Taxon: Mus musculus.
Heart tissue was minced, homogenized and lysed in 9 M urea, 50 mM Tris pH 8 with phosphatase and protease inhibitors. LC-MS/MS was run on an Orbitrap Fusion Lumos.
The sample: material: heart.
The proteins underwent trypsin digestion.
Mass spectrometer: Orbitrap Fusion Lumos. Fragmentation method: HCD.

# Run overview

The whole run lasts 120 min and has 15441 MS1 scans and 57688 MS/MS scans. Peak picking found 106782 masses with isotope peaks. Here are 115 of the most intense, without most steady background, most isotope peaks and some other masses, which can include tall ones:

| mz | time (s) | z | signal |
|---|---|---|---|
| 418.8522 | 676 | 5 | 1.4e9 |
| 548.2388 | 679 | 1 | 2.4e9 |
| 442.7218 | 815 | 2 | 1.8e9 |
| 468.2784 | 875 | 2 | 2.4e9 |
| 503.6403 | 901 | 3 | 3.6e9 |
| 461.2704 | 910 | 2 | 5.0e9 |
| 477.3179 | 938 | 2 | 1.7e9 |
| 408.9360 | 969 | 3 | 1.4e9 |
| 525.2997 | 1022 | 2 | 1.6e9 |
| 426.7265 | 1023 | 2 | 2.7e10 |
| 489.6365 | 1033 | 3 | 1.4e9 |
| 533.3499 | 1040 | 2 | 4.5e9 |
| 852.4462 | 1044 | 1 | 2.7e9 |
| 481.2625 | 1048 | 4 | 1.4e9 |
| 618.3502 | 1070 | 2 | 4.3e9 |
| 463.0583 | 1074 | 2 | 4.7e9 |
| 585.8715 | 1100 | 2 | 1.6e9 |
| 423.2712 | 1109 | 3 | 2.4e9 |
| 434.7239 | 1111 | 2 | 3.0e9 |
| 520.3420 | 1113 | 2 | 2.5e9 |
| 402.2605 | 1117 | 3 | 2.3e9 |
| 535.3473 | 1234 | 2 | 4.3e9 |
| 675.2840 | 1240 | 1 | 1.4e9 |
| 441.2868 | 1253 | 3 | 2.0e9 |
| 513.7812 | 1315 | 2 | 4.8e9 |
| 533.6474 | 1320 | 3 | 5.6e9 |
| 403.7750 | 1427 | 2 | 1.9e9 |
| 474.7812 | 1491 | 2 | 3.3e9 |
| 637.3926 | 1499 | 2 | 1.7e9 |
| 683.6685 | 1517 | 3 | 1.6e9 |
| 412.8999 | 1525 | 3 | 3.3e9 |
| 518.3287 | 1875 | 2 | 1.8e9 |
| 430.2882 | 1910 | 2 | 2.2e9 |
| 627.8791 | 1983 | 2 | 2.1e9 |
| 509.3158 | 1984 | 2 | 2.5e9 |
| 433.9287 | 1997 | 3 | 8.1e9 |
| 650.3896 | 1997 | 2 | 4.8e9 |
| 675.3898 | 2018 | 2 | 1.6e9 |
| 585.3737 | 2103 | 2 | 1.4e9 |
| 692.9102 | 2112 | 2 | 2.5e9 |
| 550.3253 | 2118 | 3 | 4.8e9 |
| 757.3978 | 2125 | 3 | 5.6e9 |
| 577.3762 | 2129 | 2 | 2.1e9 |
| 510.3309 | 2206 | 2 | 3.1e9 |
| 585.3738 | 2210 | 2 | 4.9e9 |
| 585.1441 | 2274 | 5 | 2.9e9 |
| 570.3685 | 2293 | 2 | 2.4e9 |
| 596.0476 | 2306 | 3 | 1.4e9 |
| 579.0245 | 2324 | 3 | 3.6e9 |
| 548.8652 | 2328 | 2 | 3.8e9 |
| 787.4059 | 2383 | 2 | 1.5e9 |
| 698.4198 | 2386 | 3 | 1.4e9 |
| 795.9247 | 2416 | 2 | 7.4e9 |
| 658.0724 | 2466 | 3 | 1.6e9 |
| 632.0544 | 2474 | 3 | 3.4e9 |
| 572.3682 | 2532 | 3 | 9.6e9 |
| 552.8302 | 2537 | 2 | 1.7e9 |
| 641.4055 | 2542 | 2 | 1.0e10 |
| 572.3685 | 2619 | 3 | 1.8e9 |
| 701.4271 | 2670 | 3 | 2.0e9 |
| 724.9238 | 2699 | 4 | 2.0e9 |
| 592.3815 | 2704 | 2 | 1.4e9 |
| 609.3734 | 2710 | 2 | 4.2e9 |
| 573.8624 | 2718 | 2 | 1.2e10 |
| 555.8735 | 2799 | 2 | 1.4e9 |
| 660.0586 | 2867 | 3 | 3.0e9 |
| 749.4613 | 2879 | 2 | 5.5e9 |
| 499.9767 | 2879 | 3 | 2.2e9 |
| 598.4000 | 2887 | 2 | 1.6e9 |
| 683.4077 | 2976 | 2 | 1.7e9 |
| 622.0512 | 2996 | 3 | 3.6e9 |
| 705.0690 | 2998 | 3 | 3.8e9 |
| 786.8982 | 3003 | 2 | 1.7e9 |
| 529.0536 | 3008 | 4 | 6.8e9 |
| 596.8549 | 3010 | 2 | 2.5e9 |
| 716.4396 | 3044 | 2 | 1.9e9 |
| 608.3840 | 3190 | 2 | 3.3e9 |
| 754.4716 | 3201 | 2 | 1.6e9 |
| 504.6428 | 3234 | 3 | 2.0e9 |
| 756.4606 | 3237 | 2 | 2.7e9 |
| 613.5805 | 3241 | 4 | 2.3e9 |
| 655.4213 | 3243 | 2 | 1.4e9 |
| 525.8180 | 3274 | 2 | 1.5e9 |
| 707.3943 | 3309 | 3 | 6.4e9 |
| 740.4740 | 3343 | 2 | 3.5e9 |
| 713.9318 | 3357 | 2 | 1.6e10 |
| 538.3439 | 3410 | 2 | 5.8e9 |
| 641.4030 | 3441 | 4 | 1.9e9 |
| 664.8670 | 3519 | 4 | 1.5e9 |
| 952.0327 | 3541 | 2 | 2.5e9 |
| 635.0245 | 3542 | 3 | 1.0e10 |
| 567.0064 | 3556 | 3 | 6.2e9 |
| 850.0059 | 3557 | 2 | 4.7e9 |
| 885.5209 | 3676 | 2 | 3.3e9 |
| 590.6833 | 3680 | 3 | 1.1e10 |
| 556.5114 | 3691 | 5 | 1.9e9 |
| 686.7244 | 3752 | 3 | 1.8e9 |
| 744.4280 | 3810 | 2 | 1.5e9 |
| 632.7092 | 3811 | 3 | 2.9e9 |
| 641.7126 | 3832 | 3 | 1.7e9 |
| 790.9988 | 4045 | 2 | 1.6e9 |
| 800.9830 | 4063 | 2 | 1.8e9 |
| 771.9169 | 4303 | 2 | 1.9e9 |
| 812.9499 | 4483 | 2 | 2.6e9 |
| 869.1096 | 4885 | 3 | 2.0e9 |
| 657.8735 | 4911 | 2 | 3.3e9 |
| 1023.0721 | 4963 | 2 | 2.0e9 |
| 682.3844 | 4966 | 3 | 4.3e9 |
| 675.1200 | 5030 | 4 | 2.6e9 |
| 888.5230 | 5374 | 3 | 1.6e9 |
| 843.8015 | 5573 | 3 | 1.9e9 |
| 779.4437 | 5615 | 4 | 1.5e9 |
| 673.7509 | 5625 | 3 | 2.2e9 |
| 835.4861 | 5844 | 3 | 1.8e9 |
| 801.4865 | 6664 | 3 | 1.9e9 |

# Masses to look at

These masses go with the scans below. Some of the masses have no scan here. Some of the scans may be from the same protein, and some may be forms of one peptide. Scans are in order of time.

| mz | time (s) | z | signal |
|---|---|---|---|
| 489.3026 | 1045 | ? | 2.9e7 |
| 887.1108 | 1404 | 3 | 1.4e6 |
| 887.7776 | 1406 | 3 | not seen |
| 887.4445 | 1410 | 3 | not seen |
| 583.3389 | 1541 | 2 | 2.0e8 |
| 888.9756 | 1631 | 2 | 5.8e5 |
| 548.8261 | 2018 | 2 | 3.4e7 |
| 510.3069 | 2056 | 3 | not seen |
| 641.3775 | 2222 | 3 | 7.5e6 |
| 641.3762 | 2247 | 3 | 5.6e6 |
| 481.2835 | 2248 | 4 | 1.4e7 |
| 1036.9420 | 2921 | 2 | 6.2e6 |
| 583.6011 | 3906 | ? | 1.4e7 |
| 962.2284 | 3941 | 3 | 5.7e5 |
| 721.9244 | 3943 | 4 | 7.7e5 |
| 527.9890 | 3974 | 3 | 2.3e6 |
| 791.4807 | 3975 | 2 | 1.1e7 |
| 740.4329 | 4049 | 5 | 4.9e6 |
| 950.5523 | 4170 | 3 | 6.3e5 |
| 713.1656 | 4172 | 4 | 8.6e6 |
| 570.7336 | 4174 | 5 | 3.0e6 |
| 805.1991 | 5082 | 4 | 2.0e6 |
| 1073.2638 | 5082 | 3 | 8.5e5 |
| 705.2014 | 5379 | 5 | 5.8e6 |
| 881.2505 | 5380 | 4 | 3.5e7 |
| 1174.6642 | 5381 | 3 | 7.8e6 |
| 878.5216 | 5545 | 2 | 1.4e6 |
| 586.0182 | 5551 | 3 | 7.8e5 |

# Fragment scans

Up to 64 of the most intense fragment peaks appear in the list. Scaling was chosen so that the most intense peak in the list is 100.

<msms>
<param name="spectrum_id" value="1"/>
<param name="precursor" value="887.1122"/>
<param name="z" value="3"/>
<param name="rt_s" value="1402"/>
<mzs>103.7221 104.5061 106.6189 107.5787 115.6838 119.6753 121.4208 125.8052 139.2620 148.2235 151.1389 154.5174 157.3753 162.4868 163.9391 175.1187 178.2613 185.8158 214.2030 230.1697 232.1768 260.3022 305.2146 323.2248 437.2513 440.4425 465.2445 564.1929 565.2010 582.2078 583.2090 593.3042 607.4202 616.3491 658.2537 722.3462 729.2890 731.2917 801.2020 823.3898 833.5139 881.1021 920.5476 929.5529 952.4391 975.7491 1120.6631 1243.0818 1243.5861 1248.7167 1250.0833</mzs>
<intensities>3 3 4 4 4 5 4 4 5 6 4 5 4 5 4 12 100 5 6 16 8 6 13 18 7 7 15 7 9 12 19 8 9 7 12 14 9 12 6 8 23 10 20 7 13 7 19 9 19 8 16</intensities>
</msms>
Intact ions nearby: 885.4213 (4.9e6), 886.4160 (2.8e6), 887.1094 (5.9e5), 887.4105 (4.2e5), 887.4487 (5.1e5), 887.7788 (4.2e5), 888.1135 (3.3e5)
Assignments:
ion	m/z
y1	175.12
y2	607.42
y4	833.51
y5	920.55
y7	1120.66
y8	1248.72
b1	465.24
b2	593.30
b3	722.35
b4	823.39
b5	952.44
y8-17^2	616.35
a1	437.25
precursor-18^3	881.10
whole tag	305.21
Candidate: (+304.21)-C(+57.02)QETESNEEQSISPEK(+304.21)R (99%)

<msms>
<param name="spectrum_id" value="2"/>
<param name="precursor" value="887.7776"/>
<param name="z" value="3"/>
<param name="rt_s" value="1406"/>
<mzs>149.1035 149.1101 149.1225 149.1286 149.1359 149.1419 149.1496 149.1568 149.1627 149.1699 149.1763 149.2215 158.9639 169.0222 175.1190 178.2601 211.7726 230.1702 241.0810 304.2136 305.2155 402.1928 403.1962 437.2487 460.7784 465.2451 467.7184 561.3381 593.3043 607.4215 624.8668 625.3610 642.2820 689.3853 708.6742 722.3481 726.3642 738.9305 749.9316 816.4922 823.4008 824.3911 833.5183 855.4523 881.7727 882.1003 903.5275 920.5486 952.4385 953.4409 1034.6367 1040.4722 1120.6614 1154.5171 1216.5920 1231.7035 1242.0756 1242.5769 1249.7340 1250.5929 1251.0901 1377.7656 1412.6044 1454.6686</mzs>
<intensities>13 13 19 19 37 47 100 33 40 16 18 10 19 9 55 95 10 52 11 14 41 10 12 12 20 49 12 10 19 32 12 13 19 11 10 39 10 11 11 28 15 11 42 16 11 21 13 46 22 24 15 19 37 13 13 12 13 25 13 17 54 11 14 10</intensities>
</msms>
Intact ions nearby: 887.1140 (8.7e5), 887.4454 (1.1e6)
Assignments:
ion	m/z
y1	175.12
y2	607.42
y2^2	304.21
y4	833.52
y5	920.55
y5^2	460.78
y7	1120.66
y8^2	624.87
y9	1377.77
y9^2	689.39
b1	465.25
b2	593.30
b3	722.35
b4	823.40
b5	952.44
y4-17	816.49
y5-17	903.53
y8-17	1231.70
a1	437.25
whole tag	305.22
b5 13C	953.44
Candidate: (+304.21)-C(+57.02)QETESNEEQSISPEK(+304.21)R at M+2 (85%); or (+304.21)-C(+57.02)QETESN(+0.98)EEQSISPEK(+304.21)R at M+1 (10%)

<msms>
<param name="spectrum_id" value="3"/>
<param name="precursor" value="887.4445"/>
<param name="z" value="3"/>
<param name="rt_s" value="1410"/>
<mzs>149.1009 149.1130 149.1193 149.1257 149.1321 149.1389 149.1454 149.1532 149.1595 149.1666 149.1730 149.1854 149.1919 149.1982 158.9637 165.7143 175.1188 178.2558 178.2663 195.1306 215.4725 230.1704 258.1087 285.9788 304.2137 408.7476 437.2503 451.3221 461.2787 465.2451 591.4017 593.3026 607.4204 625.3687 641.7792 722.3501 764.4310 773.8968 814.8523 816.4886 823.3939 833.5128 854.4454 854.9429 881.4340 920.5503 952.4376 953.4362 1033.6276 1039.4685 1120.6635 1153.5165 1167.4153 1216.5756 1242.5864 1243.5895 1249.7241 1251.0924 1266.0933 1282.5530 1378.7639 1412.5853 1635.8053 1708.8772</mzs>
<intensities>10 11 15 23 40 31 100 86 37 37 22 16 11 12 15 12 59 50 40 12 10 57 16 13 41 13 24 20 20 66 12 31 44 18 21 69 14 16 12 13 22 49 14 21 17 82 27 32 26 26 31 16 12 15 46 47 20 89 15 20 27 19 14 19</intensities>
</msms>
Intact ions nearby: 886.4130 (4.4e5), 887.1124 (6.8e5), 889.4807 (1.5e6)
Assignments:
ion	m/z
y1	175.12
y2	607.42
y2^2	304.21
y4	833.51
y5	920.55
y6	1033.63
y7	1120.66
y12^2	854.45
b1	465.25
b2	593.30
b3	722.35
b4	823.39
b5	952.44
b6	1039.47
b7	1153.52
b8	1282.55
y4-17	816.49
y4-17^2	408.75
a1	437.25
precursor-17^3	881.43
y12^2 13C	854.94
b5 13C	953.44
Candidate: (+304.21)-C(+57.02)QETESNEEQSISPEK(+304.21)R at M+1 (80%); or (+304.21)-C(+57.02)QETESNEEQ(+0.98)SISPEK(+304.21)R (10%)

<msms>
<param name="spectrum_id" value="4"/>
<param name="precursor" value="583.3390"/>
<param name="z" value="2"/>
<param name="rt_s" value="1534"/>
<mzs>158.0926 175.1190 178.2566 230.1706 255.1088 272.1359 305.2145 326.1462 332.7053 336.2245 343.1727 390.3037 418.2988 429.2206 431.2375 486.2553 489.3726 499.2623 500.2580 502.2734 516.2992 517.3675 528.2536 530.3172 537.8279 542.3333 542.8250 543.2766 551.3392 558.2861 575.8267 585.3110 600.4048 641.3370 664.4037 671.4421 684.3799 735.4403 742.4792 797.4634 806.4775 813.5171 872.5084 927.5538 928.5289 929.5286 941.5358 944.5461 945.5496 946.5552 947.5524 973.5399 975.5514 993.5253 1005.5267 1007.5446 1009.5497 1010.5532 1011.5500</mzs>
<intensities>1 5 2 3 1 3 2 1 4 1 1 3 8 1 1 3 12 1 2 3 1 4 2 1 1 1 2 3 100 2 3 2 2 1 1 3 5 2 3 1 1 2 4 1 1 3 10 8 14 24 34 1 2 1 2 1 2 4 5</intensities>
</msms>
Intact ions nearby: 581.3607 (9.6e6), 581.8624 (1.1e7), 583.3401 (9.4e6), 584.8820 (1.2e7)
Assignments:
ion	m/z
y1	175.12
y4	431.24
y5	502.27
b1	418.30
b2	517.37
b3	664.40
b4	735.44
b5	806.48
y1-17	158.09
y2-17	272.14
y3-17	343.17
y6-64	585.31
y7-64	684.38
b3-64	600.40
b4-64	671.44
b5-64	742.48
b6-64	813.52
b7-64	927.55
b7-18	973.54
a1	390.30
a2	489.37
precursor-64^2	551.34
whole tag	305.21
Candidate: (+304.21)-LVM(+15.99)AAANR (90%)

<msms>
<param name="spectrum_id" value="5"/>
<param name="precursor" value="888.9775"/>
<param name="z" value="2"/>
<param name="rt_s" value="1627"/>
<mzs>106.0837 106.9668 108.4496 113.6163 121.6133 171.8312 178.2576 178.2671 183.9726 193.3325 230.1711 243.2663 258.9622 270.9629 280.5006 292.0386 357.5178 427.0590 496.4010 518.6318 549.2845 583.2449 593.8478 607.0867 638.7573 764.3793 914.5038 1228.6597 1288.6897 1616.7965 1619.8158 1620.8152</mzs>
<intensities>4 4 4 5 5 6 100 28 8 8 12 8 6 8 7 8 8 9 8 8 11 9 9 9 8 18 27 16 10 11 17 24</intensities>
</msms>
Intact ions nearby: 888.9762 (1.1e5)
Assignments:
ion	m/z
y8	914.50
y11	1228.66
b2	549.28
b4	764.38
Candidate: (+304.21)-EDSQVPATQTLQR (65%); or something else (35%)

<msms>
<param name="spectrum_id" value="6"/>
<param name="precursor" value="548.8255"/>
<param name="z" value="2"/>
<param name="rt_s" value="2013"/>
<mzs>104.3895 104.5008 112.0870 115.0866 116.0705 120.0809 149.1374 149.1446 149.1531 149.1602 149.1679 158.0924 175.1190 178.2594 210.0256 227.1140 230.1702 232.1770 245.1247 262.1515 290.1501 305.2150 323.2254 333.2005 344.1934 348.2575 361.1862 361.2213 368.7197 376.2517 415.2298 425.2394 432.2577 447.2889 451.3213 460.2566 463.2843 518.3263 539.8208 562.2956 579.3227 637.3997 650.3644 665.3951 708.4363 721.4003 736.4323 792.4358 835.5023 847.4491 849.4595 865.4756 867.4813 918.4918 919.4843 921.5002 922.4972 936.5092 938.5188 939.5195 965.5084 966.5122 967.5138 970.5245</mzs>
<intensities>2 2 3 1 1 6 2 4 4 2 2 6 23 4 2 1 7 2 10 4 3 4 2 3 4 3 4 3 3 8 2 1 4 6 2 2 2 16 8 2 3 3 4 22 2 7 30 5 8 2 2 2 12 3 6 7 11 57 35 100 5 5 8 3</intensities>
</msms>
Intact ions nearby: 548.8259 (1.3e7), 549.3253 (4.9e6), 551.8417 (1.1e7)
Assignments:
ion	m/z
y1	175.12
y2	262.15
y3	361.22
y4	432.26
y5	579.32
y6	650.36
y7	721.40
b1	376.25
b2	447.29
b3	518.33
b4	665.40
b5	736.43
b6	835.50
y1-17	158.09
y2-17	245.12
y3-17	344.19
y4-17	415.23
y5-17	562.30
a1	348.26
a4	637.40
a5	708.44
precursor-18^2	539.82
internal AAF	290.15
internal AAFA	361.19
immonium R-17	112.09
immonium F	120.08
whole tag	305.22
Candidate: (+304.21)-AAAFAVSR (99%)

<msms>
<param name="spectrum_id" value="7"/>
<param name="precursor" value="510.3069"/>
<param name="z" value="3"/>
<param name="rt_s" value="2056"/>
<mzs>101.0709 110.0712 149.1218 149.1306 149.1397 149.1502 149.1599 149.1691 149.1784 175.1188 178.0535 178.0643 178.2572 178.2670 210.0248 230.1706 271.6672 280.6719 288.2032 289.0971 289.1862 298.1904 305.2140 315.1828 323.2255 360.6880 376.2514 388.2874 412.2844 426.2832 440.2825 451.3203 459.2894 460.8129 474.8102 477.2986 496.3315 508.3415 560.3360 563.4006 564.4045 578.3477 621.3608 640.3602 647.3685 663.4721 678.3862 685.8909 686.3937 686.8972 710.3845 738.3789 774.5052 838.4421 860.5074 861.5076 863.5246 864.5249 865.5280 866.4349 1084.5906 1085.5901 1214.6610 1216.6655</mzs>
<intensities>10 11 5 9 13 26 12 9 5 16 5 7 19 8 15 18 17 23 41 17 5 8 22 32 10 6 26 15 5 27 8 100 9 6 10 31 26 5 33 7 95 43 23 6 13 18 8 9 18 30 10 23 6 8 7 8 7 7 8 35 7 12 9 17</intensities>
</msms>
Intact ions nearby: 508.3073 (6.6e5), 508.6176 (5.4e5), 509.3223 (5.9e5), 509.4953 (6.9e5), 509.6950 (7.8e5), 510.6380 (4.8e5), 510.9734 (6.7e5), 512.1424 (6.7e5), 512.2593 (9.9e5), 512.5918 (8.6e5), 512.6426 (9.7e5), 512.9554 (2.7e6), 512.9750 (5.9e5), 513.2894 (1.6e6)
Assignments:
ion	m/z
y1	451.32
y2	564.40
y3	663.47
b1	376.25
b2	477.30
b3	578.35
b4	738.38
b5	866.43
y4-17	774.51
b2-18	459.29
b3-18	560.34
a4	710.38
a5	838.44
immonium Q	101.07
whole tag	305.21
Candidate: (+304.21)-ATTC(+57.02)QVIK(+304.21) (99%)

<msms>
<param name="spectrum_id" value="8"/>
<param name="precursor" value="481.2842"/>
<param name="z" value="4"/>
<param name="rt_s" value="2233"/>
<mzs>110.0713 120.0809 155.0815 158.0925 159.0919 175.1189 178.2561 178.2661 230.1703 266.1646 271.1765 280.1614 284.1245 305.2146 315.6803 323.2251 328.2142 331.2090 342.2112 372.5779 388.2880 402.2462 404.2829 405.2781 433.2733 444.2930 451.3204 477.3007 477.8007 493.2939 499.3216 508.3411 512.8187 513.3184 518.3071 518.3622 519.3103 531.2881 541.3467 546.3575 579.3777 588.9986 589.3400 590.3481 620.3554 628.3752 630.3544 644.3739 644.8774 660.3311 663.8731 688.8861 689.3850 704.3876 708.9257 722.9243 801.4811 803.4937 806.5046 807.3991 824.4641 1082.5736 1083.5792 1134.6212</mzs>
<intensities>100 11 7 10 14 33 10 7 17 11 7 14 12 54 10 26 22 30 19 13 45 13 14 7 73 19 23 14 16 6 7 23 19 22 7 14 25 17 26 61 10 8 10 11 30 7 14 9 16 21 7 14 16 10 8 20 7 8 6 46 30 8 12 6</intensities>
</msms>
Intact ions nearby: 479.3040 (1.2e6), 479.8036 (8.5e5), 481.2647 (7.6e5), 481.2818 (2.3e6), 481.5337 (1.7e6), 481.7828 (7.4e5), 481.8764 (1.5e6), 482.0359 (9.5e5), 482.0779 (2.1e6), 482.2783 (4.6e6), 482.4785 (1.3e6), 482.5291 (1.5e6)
Assignments:
ion	m/z
y1	175.12
y3	402.25
y4	531.29
y5	660.33
y6	807.40
y7^2	620.36
y8^2	688.89
b1	433.27
b2	546.36
b3^2	342.21
b4^3	372.58
y1-17	158.09
a1	405.28
a2	518.36
immonium H	110.07
immonium F	120.08
whole tag	305.21
y8^2 13C	689.39
Candidate: (+304.21)-QIHK(+304.21)FEELNR (99%)

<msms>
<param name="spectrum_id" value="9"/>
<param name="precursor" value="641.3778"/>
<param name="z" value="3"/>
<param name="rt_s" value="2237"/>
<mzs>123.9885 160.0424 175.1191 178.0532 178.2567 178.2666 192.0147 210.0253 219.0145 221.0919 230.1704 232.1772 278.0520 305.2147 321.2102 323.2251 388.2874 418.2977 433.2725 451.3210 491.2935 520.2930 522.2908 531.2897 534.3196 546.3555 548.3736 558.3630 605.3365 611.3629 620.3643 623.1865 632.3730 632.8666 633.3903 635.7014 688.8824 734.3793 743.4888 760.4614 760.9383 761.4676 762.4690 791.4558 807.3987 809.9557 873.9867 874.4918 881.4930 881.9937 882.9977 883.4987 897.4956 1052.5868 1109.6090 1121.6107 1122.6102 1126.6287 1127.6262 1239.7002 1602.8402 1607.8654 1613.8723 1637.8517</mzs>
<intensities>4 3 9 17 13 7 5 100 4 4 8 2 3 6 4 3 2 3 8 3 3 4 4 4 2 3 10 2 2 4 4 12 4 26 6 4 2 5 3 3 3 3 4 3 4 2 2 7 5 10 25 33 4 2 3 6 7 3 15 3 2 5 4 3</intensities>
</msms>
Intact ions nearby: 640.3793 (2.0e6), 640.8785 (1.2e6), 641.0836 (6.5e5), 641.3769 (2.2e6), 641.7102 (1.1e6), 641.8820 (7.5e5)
Same neutral mass as scan 8, in a different charge state and at about the same time. Recurring here: scan 8's b1, b2, y1, y4, y6 and y8^2.
Assignments:
ion	m/z
y1	175.12
y4	531.29
y6	807.40
y7	1239.70
y8^2	688.88
b1	433.27
b2	546.36
b4^2	558.36
b7^2	760.94
b9^2	874.49
precursor-17^3	635.70
whole tag	305.21
Candidate: (+304.21)-QIHK(+304.21)FEELNR (90%)

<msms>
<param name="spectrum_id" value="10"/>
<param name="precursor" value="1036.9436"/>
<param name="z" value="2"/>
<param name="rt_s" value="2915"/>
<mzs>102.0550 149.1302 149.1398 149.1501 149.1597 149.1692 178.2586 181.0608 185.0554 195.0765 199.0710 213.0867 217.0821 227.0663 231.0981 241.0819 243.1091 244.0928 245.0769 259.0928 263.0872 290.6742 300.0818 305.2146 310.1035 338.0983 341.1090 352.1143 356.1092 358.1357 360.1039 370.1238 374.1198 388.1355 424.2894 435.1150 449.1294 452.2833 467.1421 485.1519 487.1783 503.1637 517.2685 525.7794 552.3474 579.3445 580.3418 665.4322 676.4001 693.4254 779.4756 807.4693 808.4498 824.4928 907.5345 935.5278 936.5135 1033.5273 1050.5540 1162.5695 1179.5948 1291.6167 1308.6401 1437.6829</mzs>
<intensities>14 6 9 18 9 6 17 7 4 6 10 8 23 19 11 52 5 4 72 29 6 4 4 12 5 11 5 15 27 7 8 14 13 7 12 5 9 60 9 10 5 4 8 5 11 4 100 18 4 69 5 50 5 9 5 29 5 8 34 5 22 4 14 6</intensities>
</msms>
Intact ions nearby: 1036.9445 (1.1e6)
Assignments:
ion	m/z
y2	263.09
b1	452.28
b2	580.34
b3	693.43
b4	807.47
b5	935.53
b6	1050.55
b7	1179.59
b8	1308.64
b9	1437.68
y2-18	245.08
y3-18	360.10
b3-17	676.40
b6-17	1033.53
b7-17	1162.57
b8-17	1291.62
a1	424.29
a2	552.35
a3	665.43
a4	779.48
a5	907.53
internal EE-28	231.10
internal EE-18	241.08
internal NQ	243.11
internal QD	244.09
internal EE	259.09
internal DEE-18	356.11
internal NQD	358.14
internal EEE-18	370.12
internal DEE	374.12
internal EEE	388.14
internal NQDE	487.18
internal DEEE	503.16
immonium E	102.06
whole tag	305.21
Candidate: (+304.21)-FQINQDEEEEEDED (99%)

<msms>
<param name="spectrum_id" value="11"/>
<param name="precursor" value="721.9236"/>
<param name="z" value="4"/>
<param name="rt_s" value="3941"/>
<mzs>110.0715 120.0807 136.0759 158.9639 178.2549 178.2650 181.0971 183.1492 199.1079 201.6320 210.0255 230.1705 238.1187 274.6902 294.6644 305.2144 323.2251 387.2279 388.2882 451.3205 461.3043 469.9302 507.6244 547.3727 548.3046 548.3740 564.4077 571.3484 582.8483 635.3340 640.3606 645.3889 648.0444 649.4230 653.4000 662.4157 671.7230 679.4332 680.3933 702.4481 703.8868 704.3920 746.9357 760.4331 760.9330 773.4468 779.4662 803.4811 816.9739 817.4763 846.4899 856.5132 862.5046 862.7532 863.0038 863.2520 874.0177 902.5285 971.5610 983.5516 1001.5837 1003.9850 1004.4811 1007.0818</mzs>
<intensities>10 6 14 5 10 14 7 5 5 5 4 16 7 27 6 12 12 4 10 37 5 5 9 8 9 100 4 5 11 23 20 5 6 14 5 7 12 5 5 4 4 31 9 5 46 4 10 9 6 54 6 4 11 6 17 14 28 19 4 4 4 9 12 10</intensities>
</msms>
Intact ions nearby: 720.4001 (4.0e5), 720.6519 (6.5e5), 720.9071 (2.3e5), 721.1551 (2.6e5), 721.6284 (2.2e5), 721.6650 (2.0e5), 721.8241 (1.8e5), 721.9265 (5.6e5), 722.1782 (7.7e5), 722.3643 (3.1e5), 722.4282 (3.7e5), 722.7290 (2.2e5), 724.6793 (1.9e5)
Assignments:
ion	m/z
y1	451.32
y2	548.37
y2^2	274.69
y3	649.42
y12^2	803.48
b3	635.33
b5^2	582.85
b6^2	640.36
b7^2	704.39
b8^2	760.93
b9^2	817.48
b10^2	874.02
b11^2	902.53
b13^2	1001.58
y4-18	702.45
internal PT-18	181.10
internal PT	199.11
internal DPK(+304.21)	645.39
internal QDPK(+304.21)	773.45
immonium Y	136.08
whole tag	305.21
Candidate: (+304.21)-SQDPK(+304.21)DQLLLGPTYATPK(+304.21) (99%)

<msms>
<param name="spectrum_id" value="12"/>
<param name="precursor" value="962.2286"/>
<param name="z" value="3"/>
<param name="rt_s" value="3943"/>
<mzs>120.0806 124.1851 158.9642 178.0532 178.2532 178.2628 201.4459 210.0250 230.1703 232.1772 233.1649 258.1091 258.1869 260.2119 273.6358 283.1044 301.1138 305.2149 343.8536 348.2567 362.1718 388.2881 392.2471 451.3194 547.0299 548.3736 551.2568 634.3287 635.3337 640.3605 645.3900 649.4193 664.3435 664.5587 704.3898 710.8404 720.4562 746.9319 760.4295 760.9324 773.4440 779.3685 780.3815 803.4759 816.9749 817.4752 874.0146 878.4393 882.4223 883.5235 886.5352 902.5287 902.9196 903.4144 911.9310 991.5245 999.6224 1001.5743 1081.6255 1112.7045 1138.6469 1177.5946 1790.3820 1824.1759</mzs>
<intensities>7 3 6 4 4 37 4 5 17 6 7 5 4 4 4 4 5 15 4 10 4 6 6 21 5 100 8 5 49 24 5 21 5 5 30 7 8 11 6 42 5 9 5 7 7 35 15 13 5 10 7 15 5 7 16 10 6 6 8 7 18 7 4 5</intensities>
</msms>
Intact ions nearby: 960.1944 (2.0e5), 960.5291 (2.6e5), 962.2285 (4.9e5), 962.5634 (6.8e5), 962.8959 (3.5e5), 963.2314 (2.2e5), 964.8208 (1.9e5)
The same neutral mass as scan 11, in a different charge state and at about the same time. Recurring here: scan 11's b9^2, b10^2, b11^2, b13^2, y1, y2, y3 and y12^2.
Assignments:
ion	m/z
y1	451.32
y2	548.37
y3	649.42
y4	720.46
y5	883.52
y7	1081.63
y8	1138.65
y12^2	803.48
b1	392.25
b3	635.33
b6^2	640.36
b7^2	704.39
b8^2	760.93
b9^2	817.48
b10^2	874.01
b11^2	902.53
b13^2	1001.57
internal PTY	362.17
internal DPK(+304.21)	645.39
internal QDPK(+304.21)	773.44
internal PK(+304.21)DQL	886.54
internal PK(+304.21)DQLL	999.62
whole tag	305.21
Candidate: (+304.21)-SQDPK(+304.21)DQLLLGPTYATPK(+304.21) (99%)

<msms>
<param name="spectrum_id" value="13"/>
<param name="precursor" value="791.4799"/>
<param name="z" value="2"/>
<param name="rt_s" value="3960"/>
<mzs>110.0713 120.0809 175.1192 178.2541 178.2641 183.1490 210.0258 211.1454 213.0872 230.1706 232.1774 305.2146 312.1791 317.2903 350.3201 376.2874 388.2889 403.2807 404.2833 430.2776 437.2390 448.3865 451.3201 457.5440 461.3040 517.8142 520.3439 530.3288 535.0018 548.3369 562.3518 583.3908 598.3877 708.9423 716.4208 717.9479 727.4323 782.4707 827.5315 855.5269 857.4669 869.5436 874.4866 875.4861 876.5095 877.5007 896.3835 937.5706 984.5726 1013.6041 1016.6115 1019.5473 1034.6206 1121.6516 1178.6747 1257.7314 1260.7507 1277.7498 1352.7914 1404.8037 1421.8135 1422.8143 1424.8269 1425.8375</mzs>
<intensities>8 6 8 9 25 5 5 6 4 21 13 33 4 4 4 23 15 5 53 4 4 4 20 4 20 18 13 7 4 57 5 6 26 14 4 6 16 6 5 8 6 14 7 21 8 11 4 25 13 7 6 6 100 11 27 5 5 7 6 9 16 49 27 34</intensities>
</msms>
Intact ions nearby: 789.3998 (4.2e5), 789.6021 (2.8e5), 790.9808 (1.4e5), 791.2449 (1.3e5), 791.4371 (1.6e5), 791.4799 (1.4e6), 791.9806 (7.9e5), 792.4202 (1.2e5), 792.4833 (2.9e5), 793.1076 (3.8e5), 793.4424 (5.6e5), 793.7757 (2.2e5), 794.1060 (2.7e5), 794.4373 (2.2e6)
Assignments:
ion	m/z
y2	598.39
y3	727.43
y5	937.57
y6	1034.62
y6^2	517.81
y7	1121.65
y8	1178.67
b1	404.28
b2	461.30
b3	548.34
b6	855.53
b7	984.57
b8^2	708.94
y6-18	1016.61
b3-18	530.33
a1	376.29
a3	520.34
a6	827.53
precursor-18^2	782.47
internal PL-28	183.15
internal PL	211.15
internal PPLE	437.24
internal EK(+304.21)	562.35
internal PPLEK(+304.21)	869.54
immonium F	120.08
whole tag	305.21
Candidate: (+304.21)-VGSPPLEK(+304.21)F (99%)

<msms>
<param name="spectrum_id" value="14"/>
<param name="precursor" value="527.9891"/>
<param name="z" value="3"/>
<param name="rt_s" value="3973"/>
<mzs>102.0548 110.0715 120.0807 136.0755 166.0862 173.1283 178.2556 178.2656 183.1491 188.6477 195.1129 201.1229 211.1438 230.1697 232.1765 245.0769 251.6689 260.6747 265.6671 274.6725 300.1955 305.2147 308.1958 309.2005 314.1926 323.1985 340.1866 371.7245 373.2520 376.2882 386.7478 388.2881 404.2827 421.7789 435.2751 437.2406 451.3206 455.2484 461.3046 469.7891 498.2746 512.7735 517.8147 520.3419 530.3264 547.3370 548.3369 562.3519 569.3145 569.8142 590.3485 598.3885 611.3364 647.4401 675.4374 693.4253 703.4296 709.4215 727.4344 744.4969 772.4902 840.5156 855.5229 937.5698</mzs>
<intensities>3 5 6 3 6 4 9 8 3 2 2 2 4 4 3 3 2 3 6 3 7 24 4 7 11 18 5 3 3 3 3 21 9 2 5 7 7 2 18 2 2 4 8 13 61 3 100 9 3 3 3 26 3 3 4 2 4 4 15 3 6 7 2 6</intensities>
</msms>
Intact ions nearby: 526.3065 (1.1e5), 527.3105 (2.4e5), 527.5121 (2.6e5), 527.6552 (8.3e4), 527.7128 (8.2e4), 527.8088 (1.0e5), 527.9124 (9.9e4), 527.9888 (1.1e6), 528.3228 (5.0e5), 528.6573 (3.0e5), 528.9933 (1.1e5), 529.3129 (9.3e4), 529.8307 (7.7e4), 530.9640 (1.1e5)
The same neutral mass as scan 13, at another charge and at about the same time. Shared peaks include that scan's b1, b2, b3, b6, y2, y3, y5 and y6^2.
Assignments:
ion	m/z
y1	166.09
y2	598.39
y3	727.43
y4	840.52
y5	937.57
y6^2	517.81
b1	404.28
b2	461.30
b3	548.34
b6	855.52
y3-18	709.42
b3-18	530.33
a1	376.29
a3	520.34
internal PL-28	183.15
internal PP	195.11
internal PL	211.14
internal PPL	308.20
internal PLE	340.19
internal PPLE	437.24
internal EK(+304.21)	562.35
internal LEK(+304.21)	675.44
internal PLEK(+304.21)	772.49
immonium E	102.05
immonium F	120.08
whole tag	305.21
Candidate: (+304.21)-VGSPPLEK(+304.21)F (99%)

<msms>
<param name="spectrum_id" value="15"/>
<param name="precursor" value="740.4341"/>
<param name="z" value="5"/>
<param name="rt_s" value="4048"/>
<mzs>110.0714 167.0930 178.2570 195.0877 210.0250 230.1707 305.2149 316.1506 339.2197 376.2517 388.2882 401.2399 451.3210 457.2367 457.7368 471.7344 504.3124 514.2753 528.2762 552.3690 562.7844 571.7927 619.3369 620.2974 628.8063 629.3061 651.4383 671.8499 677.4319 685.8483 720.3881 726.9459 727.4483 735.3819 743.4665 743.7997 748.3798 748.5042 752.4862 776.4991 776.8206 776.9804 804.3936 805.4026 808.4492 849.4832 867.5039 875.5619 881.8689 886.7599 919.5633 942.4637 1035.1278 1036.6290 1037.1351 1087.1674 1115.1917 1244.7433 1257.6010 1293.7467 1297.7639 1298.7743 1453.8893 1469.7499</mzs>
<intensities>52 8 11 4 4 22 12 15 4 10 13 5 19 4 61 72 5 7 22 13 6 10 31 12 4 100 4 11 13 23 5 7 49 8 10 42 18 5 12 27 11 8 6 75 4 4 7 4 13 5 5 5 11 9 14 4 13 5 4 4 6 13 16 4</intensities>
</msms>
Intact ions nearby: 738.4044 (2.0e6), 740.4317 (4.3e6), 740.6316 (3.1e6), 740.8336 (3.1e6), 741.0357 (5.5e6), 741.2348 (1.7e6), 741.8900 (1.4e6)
Assignments:
ion	m/z
y1	451.32
y2	552.37
y3	651.44
y4	752.49
y5	867.50
y8	1453.89
y8^2	727.45
y9^2	776.98
y12^2	1115.19
y12^3	743.80
y13^3	776.82
y16^3	881.87
y17^3	919.56
b1	376.25
b2	504.31
b3	619.34
b4	748.38
b5	805.40
b6	942.46
b6^2	471.73
b7^2	528.28
b8^2	571.79
b9	1257.60
b9^2	629.31
b10^2	685.85
b11	1469.75
b11^2	735.38
b8-18^2	562.78
b9-18^2	620.30
a4	720.39
internal GH-28	167.09
internal GH	195.09
internal LSD	316.15
internal PFK(+304.21)	677.43
internal VPFK(+304.21)	776.50
immonium H	110.07
whole tag	305.21
Candidate: (+304.21)-AQDEGHLSDIVPFK(+304.21)VPGK(+304.21)DTVTK(+304.21) (99%)

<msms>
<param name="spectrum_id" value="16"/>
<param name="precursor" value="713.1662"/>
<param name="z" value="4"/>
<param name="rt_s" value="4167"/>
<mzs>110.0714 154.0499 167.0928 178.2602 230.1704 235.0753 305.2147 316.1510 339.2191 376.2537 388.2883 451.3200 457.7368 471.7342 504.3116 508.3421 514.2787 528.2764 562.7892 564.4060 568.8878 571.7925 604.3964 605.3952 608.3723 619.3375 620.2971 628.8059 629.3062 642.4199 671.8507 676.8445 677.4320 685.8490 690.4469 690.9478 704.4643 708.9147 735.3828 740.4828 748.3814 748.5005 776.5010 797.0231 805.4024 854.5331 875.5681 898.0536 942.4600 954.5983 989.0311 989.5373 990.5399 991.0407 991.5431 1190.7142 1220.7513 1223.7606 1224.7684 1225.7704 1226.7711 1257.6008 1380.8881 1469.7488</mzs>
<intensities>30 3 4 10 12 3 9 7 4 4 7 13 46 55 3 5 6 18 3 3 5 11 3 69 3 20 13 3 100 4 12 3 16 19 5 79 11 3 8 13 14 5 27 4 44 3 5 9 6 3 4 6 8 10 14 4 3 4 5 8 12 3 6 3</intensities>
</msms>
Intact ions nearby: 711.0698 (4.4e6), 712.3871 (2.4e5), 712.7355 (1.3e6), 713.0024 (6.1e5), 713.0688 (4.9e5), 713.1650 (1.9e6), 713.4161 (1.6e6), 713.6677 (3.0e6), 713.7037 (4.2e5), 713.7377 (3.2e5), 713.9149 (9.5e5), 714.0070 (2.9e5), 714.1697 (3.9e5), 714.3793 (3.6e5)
Against scan 15, this peptide measures about 848.50 Da lighter. Recurring here: scan 15's b7^2, b8^2, b9, b9^2, b10^2, b11, b11^2 and y1. Moved by the same mass, divided by the ion's charge: that scan's y8 to 605.40 (y3 here), y12^2 to 690.95 (y7^2 here).
Assignments:
ion	m/z
y1	451.32
y2	508.34
y3	605.40
y4	704.46
y5^2	568.89
y6^2	642.42
y7	1380.89
y7^2	690.95
y8^2	740.48
y9^2	797.02
y10^2	854.53
y11^2	898.05
y12^2	954.60
b1	376.25
b2	504.31
b3	619.34
b4	748.38
b5	805.40
b6	942.46
b6^2	471.73
b7^2	528.28
b8^2	571.79
b9	1257.60
b9^2	629.31
b10^2	685.85
b11	1469.75
b11^2	735.38
b8-18^2	562.79
b9-18^2	620.30
b10-18^2	676.84
precursor-17^4	708.91
internal LSD	316.15
internal PFK(+304.21)	677.43
internal VPFK(+304.21)	776.50
immonium H	110.07
whole tag	305.21
Candidate: (+304.21)-AQDEGHLSDIVPFK(+304.21)VPGK(+304.21) (99%)

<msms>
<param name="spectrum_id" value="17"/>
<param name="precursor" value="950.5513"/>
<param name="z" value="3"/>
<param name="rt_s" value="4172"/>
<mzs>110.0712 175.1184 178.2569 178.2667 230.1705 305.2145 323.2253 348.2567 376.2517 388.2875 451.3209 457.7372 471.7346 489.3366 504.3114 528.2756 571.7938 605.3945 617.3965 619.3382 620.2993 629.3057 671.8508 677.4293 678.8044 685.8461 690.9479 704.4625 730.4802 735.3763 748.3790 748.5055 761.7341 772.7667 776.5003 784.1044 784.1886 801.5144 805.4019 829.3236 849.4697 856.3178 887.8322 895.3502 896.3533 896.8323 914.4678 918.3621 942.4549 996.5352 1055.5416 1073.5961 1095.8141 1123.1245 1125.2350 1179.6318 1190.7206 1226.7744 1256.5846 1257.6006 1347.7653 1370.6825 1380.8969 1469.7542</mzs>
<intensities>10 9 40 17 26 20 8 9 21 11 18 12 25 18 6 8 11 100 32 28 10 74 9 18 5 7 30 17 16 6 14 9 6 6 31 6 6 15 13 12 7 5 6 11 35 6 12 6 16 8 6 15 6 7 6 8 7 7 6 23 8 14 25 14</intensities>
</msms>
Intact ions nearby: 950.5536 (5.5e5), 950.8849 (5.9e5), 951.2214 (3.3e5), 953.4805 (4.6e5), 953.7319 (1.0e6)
Same neutral mass as scan 16, at another charge and at about the same time. Shared peaks include scan 16's b10^2, b11, b11^2, y1, y3, y4, y7 and y7^2.
Assignments:
ion	m/z
y1	451.32
y3	605.39
y4	704.46
y7	1380.90
y7^2	690.95
b1	376.25
b2	504.31
b3	619.34
b4	748.38
b5	805.40
b6	942.45
b6^2	471.73
b7	1055.54
b7^2	528.28
b8^2	571.79
b9	1257.60
b9^2	629.31
b10	1370.68
b10^2	685.85
b11	1469.75
b11^2	735.38
b14^2	1073.60
b15^2	1123.12
b9-18^2	620.30
a1	348.26
a6	914.47
internal PFK(+304.21)	677.43
internal VPFK(+304.21)	776.50
immonium H	110.07
whole tag	305.21
Candidate: (+304.21)-AQDEGHLSDIVPFK(+304.21)VPGK(+304.21) (99%)

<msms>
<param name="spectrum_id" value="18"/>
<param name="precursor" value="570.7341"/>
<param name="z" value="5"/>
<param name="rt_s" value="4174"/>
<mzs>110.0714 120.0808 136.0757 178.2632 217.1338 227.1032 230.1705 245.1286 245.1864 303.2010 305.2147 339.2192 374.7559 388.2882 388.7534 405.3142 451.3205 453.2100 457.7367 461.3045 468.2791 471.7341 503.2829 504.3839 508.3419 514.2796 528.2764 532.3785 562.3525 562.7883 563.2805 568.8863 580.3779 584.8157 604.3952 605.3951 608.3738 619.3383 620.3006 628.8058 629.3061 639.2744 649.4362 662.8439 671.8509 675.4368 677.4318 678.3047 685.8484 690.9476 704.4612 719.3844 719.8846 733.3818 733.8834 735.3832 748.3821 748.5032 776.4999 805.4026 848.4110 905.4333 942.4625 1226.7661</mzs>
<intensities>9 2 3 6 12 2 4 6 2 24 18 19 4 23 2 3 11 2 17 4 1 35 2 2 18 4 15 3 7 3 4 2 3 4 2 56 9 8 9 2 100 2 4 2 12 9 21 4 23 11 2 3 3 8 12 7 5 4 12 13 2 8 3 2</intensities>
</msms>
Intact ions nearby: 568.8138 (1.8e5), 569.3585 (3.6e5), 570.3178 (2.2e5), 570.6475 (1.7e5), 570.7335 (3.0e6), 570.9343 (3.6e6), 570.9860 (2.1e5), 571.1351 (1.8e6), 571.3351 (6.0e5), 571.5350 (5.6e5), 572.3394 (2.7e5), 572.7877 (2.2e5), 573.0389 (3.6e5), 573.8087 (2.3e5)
The same neutral mass as scan 16, at another charge and at about the same time. Recurring here: scan 16's b10^2, b11^2, y1, y2, y3, y4, y5^2 and y7^2.
Assignments:
ion	m/z
y1	451.32
y2	508.34
y3	605.40
y3^2	303.20
y4	704.46
y5^2	568.89
y7^2	690.95
b3	619.34
b4	748.38
b5	805.40
b6	942.46
b6^2	471.73
b7^2	528.28
b9^2	629.31
b10^2	685.85
b11^2	735.38
b8-18^2	562.79
b8-17^2	563.28
b9-18^2	620.30
internal PF-28	217.13
internal PF	245.13
internal HLSD	453.21
internal K(+304.21)V-28	504.38
internal K(+304.21)V	532.38
internal FK(+304.21)	580.38
internal PFK(+304.21)	677.43
internal VPFK(+304.21)	776.50
immonium H	110.07
immonium F	120.08
whole tag	305.21
Candidate: (+304.21)-AQDEGHLSDIVPFK(+304.21)VPGK(+304.21) (99%)

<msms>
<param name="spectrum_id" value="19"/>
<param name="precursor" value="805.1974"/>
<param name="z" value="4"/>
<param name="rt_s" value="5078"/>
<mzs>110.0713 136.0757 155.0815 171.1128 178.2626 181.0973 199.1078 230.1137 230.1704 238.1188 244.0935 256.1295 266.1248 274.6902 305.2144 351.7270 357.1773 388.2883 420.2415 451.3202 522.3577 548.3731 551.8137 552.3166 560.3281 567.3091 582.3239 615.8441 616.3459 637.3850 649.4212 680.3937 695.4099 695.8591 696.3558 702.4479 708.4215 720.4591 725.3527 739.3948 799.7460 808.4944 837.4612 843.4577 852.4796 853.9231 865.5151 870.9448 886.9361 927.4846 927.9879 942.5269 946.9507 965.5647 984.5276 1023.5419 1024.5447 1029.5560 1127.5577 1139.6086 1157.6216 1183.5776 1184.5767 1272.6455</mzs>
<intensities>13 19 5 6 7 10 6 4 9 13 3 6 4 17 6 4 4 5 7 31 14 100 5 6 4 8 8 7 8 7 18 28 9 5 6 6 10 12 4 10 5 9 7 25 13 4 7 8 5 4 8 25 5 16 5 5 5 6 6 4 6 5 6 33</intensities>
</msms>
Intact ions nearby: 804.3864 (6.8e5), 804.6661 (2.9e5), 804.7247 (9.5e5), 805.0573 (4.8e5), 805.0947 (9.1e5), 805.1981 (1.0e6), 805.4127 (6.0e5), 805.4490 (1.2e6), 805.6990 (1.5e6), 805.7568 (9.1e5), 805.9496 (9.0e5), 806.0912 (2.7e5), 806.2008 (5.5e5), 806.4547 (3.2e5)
Relative to scan 11, this peptide measures about 333.10 Da heavier. Shared peaks include scan 11's y1, y2, y2^2 and y3. Moved by the same mass, divided by the ion's charge: that scan's b7^2 to 870.94 (b12^2 here), b8^2 to 927.48 (b13^2 here).
Assignments:
ion	m/z
y1	451.32
y2	548.37
y2^2	274.69
y3	649.42
y4	720.46
b6	725.35
b12^2	870.94
b13^2	927.48
y4-18	702.45
y4-18^2	351.73
y5-18	865.52
y13-17^2	852.48
internal GPT-18	238.12
internal GPT	256.13
internal DQL	357.18
immonium Y	136.08
whole tag	305.21
b13^2 13C	927.99
Candidate: DFIYVSQDPK(+304.21)DQLLLGPTYATPK(+304.21) (90%)

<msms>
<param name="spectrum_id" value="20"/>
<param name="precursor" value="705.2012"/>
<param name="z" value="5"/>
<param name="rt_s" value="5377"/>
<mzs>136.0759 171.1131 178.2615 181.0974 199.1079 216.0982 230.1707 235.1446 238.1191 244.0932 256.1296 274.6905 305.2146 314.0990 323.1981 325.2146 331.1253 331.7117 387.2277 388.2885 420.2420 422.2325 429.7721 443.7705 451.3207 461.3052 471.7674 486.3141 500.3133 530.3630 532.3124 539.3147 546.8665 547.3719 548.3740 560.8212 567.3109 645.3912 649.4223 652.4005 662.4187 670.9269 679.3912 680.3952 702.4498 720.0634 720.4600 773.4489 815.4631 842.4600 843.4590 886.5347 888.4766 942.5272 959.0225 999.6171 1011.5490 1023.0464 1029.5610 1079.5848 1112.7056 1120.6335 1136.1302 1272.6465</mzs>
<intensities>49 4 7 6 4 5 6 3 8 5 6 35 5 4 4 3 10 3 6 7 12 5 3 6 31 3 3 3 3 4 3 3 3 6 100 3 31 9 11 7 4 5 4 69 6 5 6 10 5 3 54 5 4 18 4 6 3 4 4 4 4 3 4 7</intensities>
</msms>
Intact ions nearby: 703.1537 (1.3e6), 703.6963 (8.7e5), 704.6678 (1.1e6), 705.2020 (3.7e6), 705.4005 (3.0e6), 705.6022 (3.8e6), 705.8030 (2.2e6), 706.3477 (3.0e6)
Relative to scan 19, this peptide measures about 304.21 Da heavier. Shared peaks include scan 19's y1, y2, y2^2, y3 and y4. Moved by the same mass, divided by the ion's charge: scan 19's b6 to 1029.56, b12^2 to 1023.05, b13^2 to 1079.58.
Assignments:
ion	m/z
y1	451.32
y2	548.37
y2^2	274.69
y3	649.42
y3^2	325.21
y4	720.46
b1	420.24
b2	567.31
b3	680.40
b4	843.46
b5	942.53
b6	1029.56
b8	1272.65
b11^2	959.02
b12^2	1023.05
b13^2	1079.58
b14^2	1136.13
y2-18	530.36
y4-18	702.45
y7-18^2	532.31
y8-18	1120.63
y8-18^2	560.82
b6-18	1011.55
a2	539.31
a3	652.40
a4	815.46
internal LG	171.11
internal PT-18	181.10
internal PT	199.11
internal SQ	216.10
internal GPT-18	238.12
internal QD	244.09
internal GPT	256.13
internal SQD	331.13
internal DPK(+304.21)	645.39
internal QDPK(+304.21)	773.45
internal PK(+304.21)DQL	886.53
internal PK(+304.21)DQLL	999.62
immonium Y	136.08
whole tag	305.21
Candidate: (+304.21)-DFIYVSQDPK(+304.21)DQLLLGPTYATPK(+304.21) (99%)

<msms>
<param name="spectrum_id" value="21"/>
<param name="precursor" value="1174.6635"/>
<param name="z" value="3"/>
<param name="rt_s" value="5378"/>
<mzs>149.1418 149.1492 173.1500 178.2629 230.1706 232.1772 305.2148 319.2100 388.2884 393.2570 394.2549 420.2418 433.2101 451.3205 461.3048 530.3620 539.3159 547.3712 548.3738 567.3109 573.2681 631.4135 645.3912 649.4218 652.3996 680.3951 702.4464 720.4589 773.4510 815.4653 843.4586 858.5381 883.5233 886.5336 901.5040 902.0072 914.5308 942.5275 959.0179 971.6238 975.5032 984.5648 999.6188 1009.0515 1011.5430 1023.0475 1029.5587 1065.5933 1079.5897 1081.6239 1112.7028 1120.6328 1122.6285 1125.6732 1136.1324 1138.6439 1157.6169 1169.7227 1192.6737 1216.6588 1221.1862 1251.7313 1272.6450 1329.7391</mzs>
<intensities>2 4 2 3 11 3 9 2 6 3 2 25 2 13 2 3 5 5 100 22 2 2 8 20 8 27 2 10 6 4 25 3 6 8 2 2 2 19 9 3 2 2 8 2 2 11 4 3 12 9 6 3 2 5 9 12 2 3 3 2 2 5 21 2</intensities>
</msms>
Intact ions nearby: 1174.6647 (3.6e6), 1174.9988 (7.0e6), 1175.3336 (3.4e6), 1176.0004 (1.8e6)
Same neutral mass as scan 20, at another charge and at about the same time. Shared peaks include that scan's b11^2, b12^2, b13^2, b14^2, y1, y2, y3 and y4.
Assignments:
ion	m/z
y1	451.32
y2	548.37
y3	649.42
y4	720.46
y5	883.52
y6	984.56
y7	1081.62
y8	1138.64
y9	1251.73
y15^2	1125.67
b1	420.24
b2	567.31
b3	680.40
b4	843.46
b5	942.53
b6	1029.56
b7	1157.62
b8	1272.65
b10^2	901.50
b11^2	959.02
b12^2	1023.05
b13^2	1079.59
b14^2	1136.13
b15^2	1192.67
b16^2	1221.19
y2-18	530.36
y3-18	631.41
y4-18	702.45
y8-18	1120.63
b6-18	1011.54
a2	539.32
a3	652.40
a4	815.47
a5	914.53
internal PTYA	433.21
internal DPK(+304.21)	645.39
internal QDPK(+304.21)	773.45
internal PK(+304.21)DQL	886.53
internal PK(+304.21)DQLL	999.62
whole tag	305.21
b10^2 13C	902.01
Candidate: (+304.21)-DFIYVSQDPK(+304.21)DQLLLGPTYATPK(+304.21) (99%)

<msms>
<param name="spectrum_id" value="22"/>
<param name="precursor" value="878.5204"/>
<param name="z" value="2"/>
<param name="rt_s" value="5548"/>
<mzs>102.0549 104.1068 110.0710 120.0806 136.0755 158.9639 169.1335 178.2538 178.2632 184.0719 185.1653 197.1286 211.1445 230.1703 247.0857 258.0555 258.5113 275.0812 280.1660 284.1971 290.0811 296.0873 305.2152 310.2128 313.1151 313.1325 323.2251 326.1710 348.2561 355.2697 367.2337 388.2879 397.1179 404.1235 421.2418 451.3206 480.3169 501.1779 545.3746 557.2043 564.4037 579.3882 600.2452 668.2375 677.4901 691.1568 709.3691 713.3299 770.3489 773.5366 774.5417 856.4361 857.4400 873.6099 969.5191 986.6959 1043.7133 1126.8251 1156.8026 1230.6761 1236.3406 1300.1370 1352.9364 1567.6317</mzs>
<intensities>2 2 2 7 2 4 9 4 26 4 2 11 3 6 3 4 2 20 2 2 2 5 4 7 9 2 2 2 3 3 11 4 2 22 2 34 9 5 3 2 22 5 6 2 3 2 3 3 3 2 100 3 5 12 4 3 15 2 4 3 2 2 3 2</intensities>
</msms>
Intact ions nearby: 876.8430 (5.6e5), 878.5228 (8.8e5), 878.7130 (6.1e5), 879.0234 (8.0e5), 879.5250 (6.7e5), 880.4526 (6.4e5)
Assignments:
ion	m/z
y1	451.32
y2	564.40
y3	677.49
y4	774.54
y5	873.61
y6	986.70
y7	1043.71
y8	1156.80
b2	275.08
b3	404.12
b4	501.18
b5	600.25
b6	713.33
b7	770.35
b2-17	258.06
a2	247.09
internal PV-28	169.13
internal PV	197.13
internal PI	211.14
internal IGL	284.20
internal C(+57.02)E	290.08
internal PVI	310.21
internal EPV	326.17
internal PVIG	367.23
internal PVIGL	480.32
internal PVIGLV	579.39
immonium E	102.05
whole tag	305.22
Candidate: NC(+57.02)EPVIGLVPILK(+304.21) (99%)

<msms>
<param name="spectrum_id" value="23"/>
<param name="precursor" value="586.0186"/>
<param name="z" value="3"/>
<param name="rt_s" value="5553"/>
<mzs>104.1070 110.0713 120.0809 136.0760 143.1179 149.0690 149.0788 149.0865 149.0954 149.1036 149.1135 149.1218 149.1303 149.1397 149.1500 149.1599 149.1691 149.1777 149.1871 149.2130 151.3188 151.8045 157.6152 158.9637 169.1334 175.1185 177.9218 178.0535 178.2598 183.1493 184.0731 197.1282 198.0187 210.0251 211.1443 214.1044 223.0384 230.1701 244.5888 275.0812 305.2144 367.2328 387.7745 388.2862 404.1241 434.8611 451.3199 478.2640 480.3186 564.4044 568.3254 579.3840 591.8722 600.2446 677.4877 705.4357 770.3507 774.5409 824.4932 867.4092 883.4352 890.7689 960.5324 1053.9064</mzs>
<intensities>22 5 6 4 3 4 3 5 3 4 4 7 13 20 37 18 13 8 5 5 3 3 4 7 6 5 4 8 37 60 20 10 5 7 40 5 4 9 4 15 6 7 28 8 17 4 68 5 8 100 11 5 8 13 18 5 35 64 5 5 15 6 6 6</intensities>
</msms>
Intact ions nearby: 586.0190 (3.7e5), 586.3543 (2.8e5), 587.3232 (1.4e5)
The same neutral mass as scan 22, at another charge and at about the same time. Recurring here: scan 22's b2, b3, b5, b7, y1, y2, y3 and y4.
Assignments:
ion	m/z
y1	451.32
y2	564.40
y3	677.49
y4	774.54
y4^2	387.77
b2	275.08
b3	404.12
b5	600.24
b7	770.35
b8	883.44
internal PV-28	169.13
internal PI-28	183.15
internal PV	197.13
internal PI	211.14
internal PVIG	367.23
internal PVIGL	480.32
internal PVIGLV	579.38
whole tag	305.21
Candidate: NC(+57.02)EPVIGLVPILK(+304.21) (99%)

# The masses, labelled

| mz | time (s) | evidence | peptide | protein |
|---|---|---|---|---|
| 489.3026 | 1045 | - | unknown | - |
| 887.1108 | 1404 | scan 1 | (+304.21)-C(+57.02)QETESNEEQSISPEK(+304.21)R | Akap12 |
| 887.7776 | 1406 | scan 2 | (+304.21)-C(+57.02)QETESNEEQSISPEK(+304.21)R at M+2 | Akap12 |
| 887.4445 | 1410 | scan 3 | (+304.21)-C(+57.02)QETESNEEQSISPEK(+304.21)R at M+1 (uncertain) | Akap12 |
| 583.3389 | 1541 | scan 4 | (+304.21)-LVM(+15.99)AAANR | Hadhb |
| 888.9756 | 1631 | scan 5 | (+304.21)-EDSQVPATQTLQR (uncertain) | Akap12, if the peptide is right |
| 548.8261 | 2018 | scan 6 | (+304.21)-AAAFAVSR | Hadhb |
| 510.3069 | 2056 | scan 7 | (+304.21)-ATTC(+57.02)QVIK(+304.21) | Akap12 |
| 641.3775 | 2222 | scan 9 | (+304.21)-QIHK(+304.21)FEELNR | Eif3l |
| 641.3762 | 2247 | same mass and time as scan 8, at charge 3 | (+304.21)-QIHK(+304.21)FEELNR | Eif3l |
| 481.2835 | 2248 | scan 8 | (+304.21)-QIHK(+304.21)FEELNR | Eif3l |
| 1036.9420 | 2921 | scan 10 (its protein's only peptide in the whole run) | (+304.21)-FQINQDEEEEEDED | Rpl22 (rests on one peptide) |
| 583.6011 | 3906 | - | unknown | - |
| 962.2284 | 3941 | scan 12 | (+304.21)-SQDPK(+304.21)DQLLLGPTYATPK(+304.21) | Hadhb |
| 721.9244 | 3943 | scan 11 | (+304.21)-SQDPK(+304.21)DQLLLGPTYATPK(+304.21) | Hadhb |
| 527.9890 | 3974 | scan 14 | (+304.21)-VGSPPLEK(+304.21)F | Hadhb |
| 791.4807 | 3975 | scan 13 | (+304.21)-VGSPPLEK(+304.21)F | Hadhb |
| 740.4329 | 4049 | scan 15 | (+304.21)-AQDEGHLSDIVPFK(+304.21)VPGK(+304.21)DTVTK(+304.21) | Hadhb |
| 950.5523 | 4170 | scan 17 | (+304.21)-AQDEGHLSDIVPFK(+304.21)VPGK(+304.21) | Hadhb |
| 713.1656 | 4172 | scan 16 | (+304.21)-AQDEGHLSDIVPFK(+304.21)VPGK(+304.21) | Hadhb |
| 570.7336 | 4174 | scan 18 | (+304.21)-AQDEGHLSDIVPFK(+304.21)VPGK(+304.21) | Hadhb |
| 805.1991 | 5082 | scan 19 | DFIYVSQDPK(+304.21)DQLLLGPTYATPK(+304.21) | Hadhb |
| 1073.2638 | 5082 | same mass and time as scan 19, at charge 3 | DFIYVSQDPK(+304.21)DQLLLGPTYATPK(+304.21) | Hadhb |
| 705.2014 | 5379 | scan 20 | (+304.21)-DFIYVSQDPK(+304.21)DQLLLGPTYATPK(+304.21) | Hadhb |
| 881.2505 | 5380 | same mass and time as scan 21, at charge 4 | (+304.21)-DFIYVSQDPK(+304.21)DQLLLGPTYATPK(+304.21) | Hadhb |
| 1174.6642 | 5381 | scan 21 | (+304.21)-DFIYVSQDPK(+304.21)DQLLLGPTYATPK(+304.21) | Hadhb |
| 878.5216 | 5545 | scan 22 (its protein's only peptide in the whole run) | NC(+57.02)EPVIGLVPILK(+304.21) | Mrps7 (rests on one peptide) |
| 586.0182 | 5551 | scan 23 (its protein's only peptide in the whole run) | NC(+57.02)EPVIGLVPILK(+304.21) | Mrps7 (rests on one peptide) |

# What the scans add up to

- Scans 1, 2, 3 and 7: 2 peptides of A-kinase anchor protein 12 (Akap12, Q9WTQ5). These scans cover residues 1110-1117 and 1280-1296 of its 1684 residues. Scan 5 may belong here too.
- Scans 4, 6, 11, 12, 13, 14, 15, 16, 17, 18, 19, 20 and 21: 7 peptides of Trifunctional enzyme subunit beta, mitochondrial (Hadhb, Q99JY0). These scans cover residues 232-239, 256-278, 340-362, 410-418 and 438-445 of its 475 residues.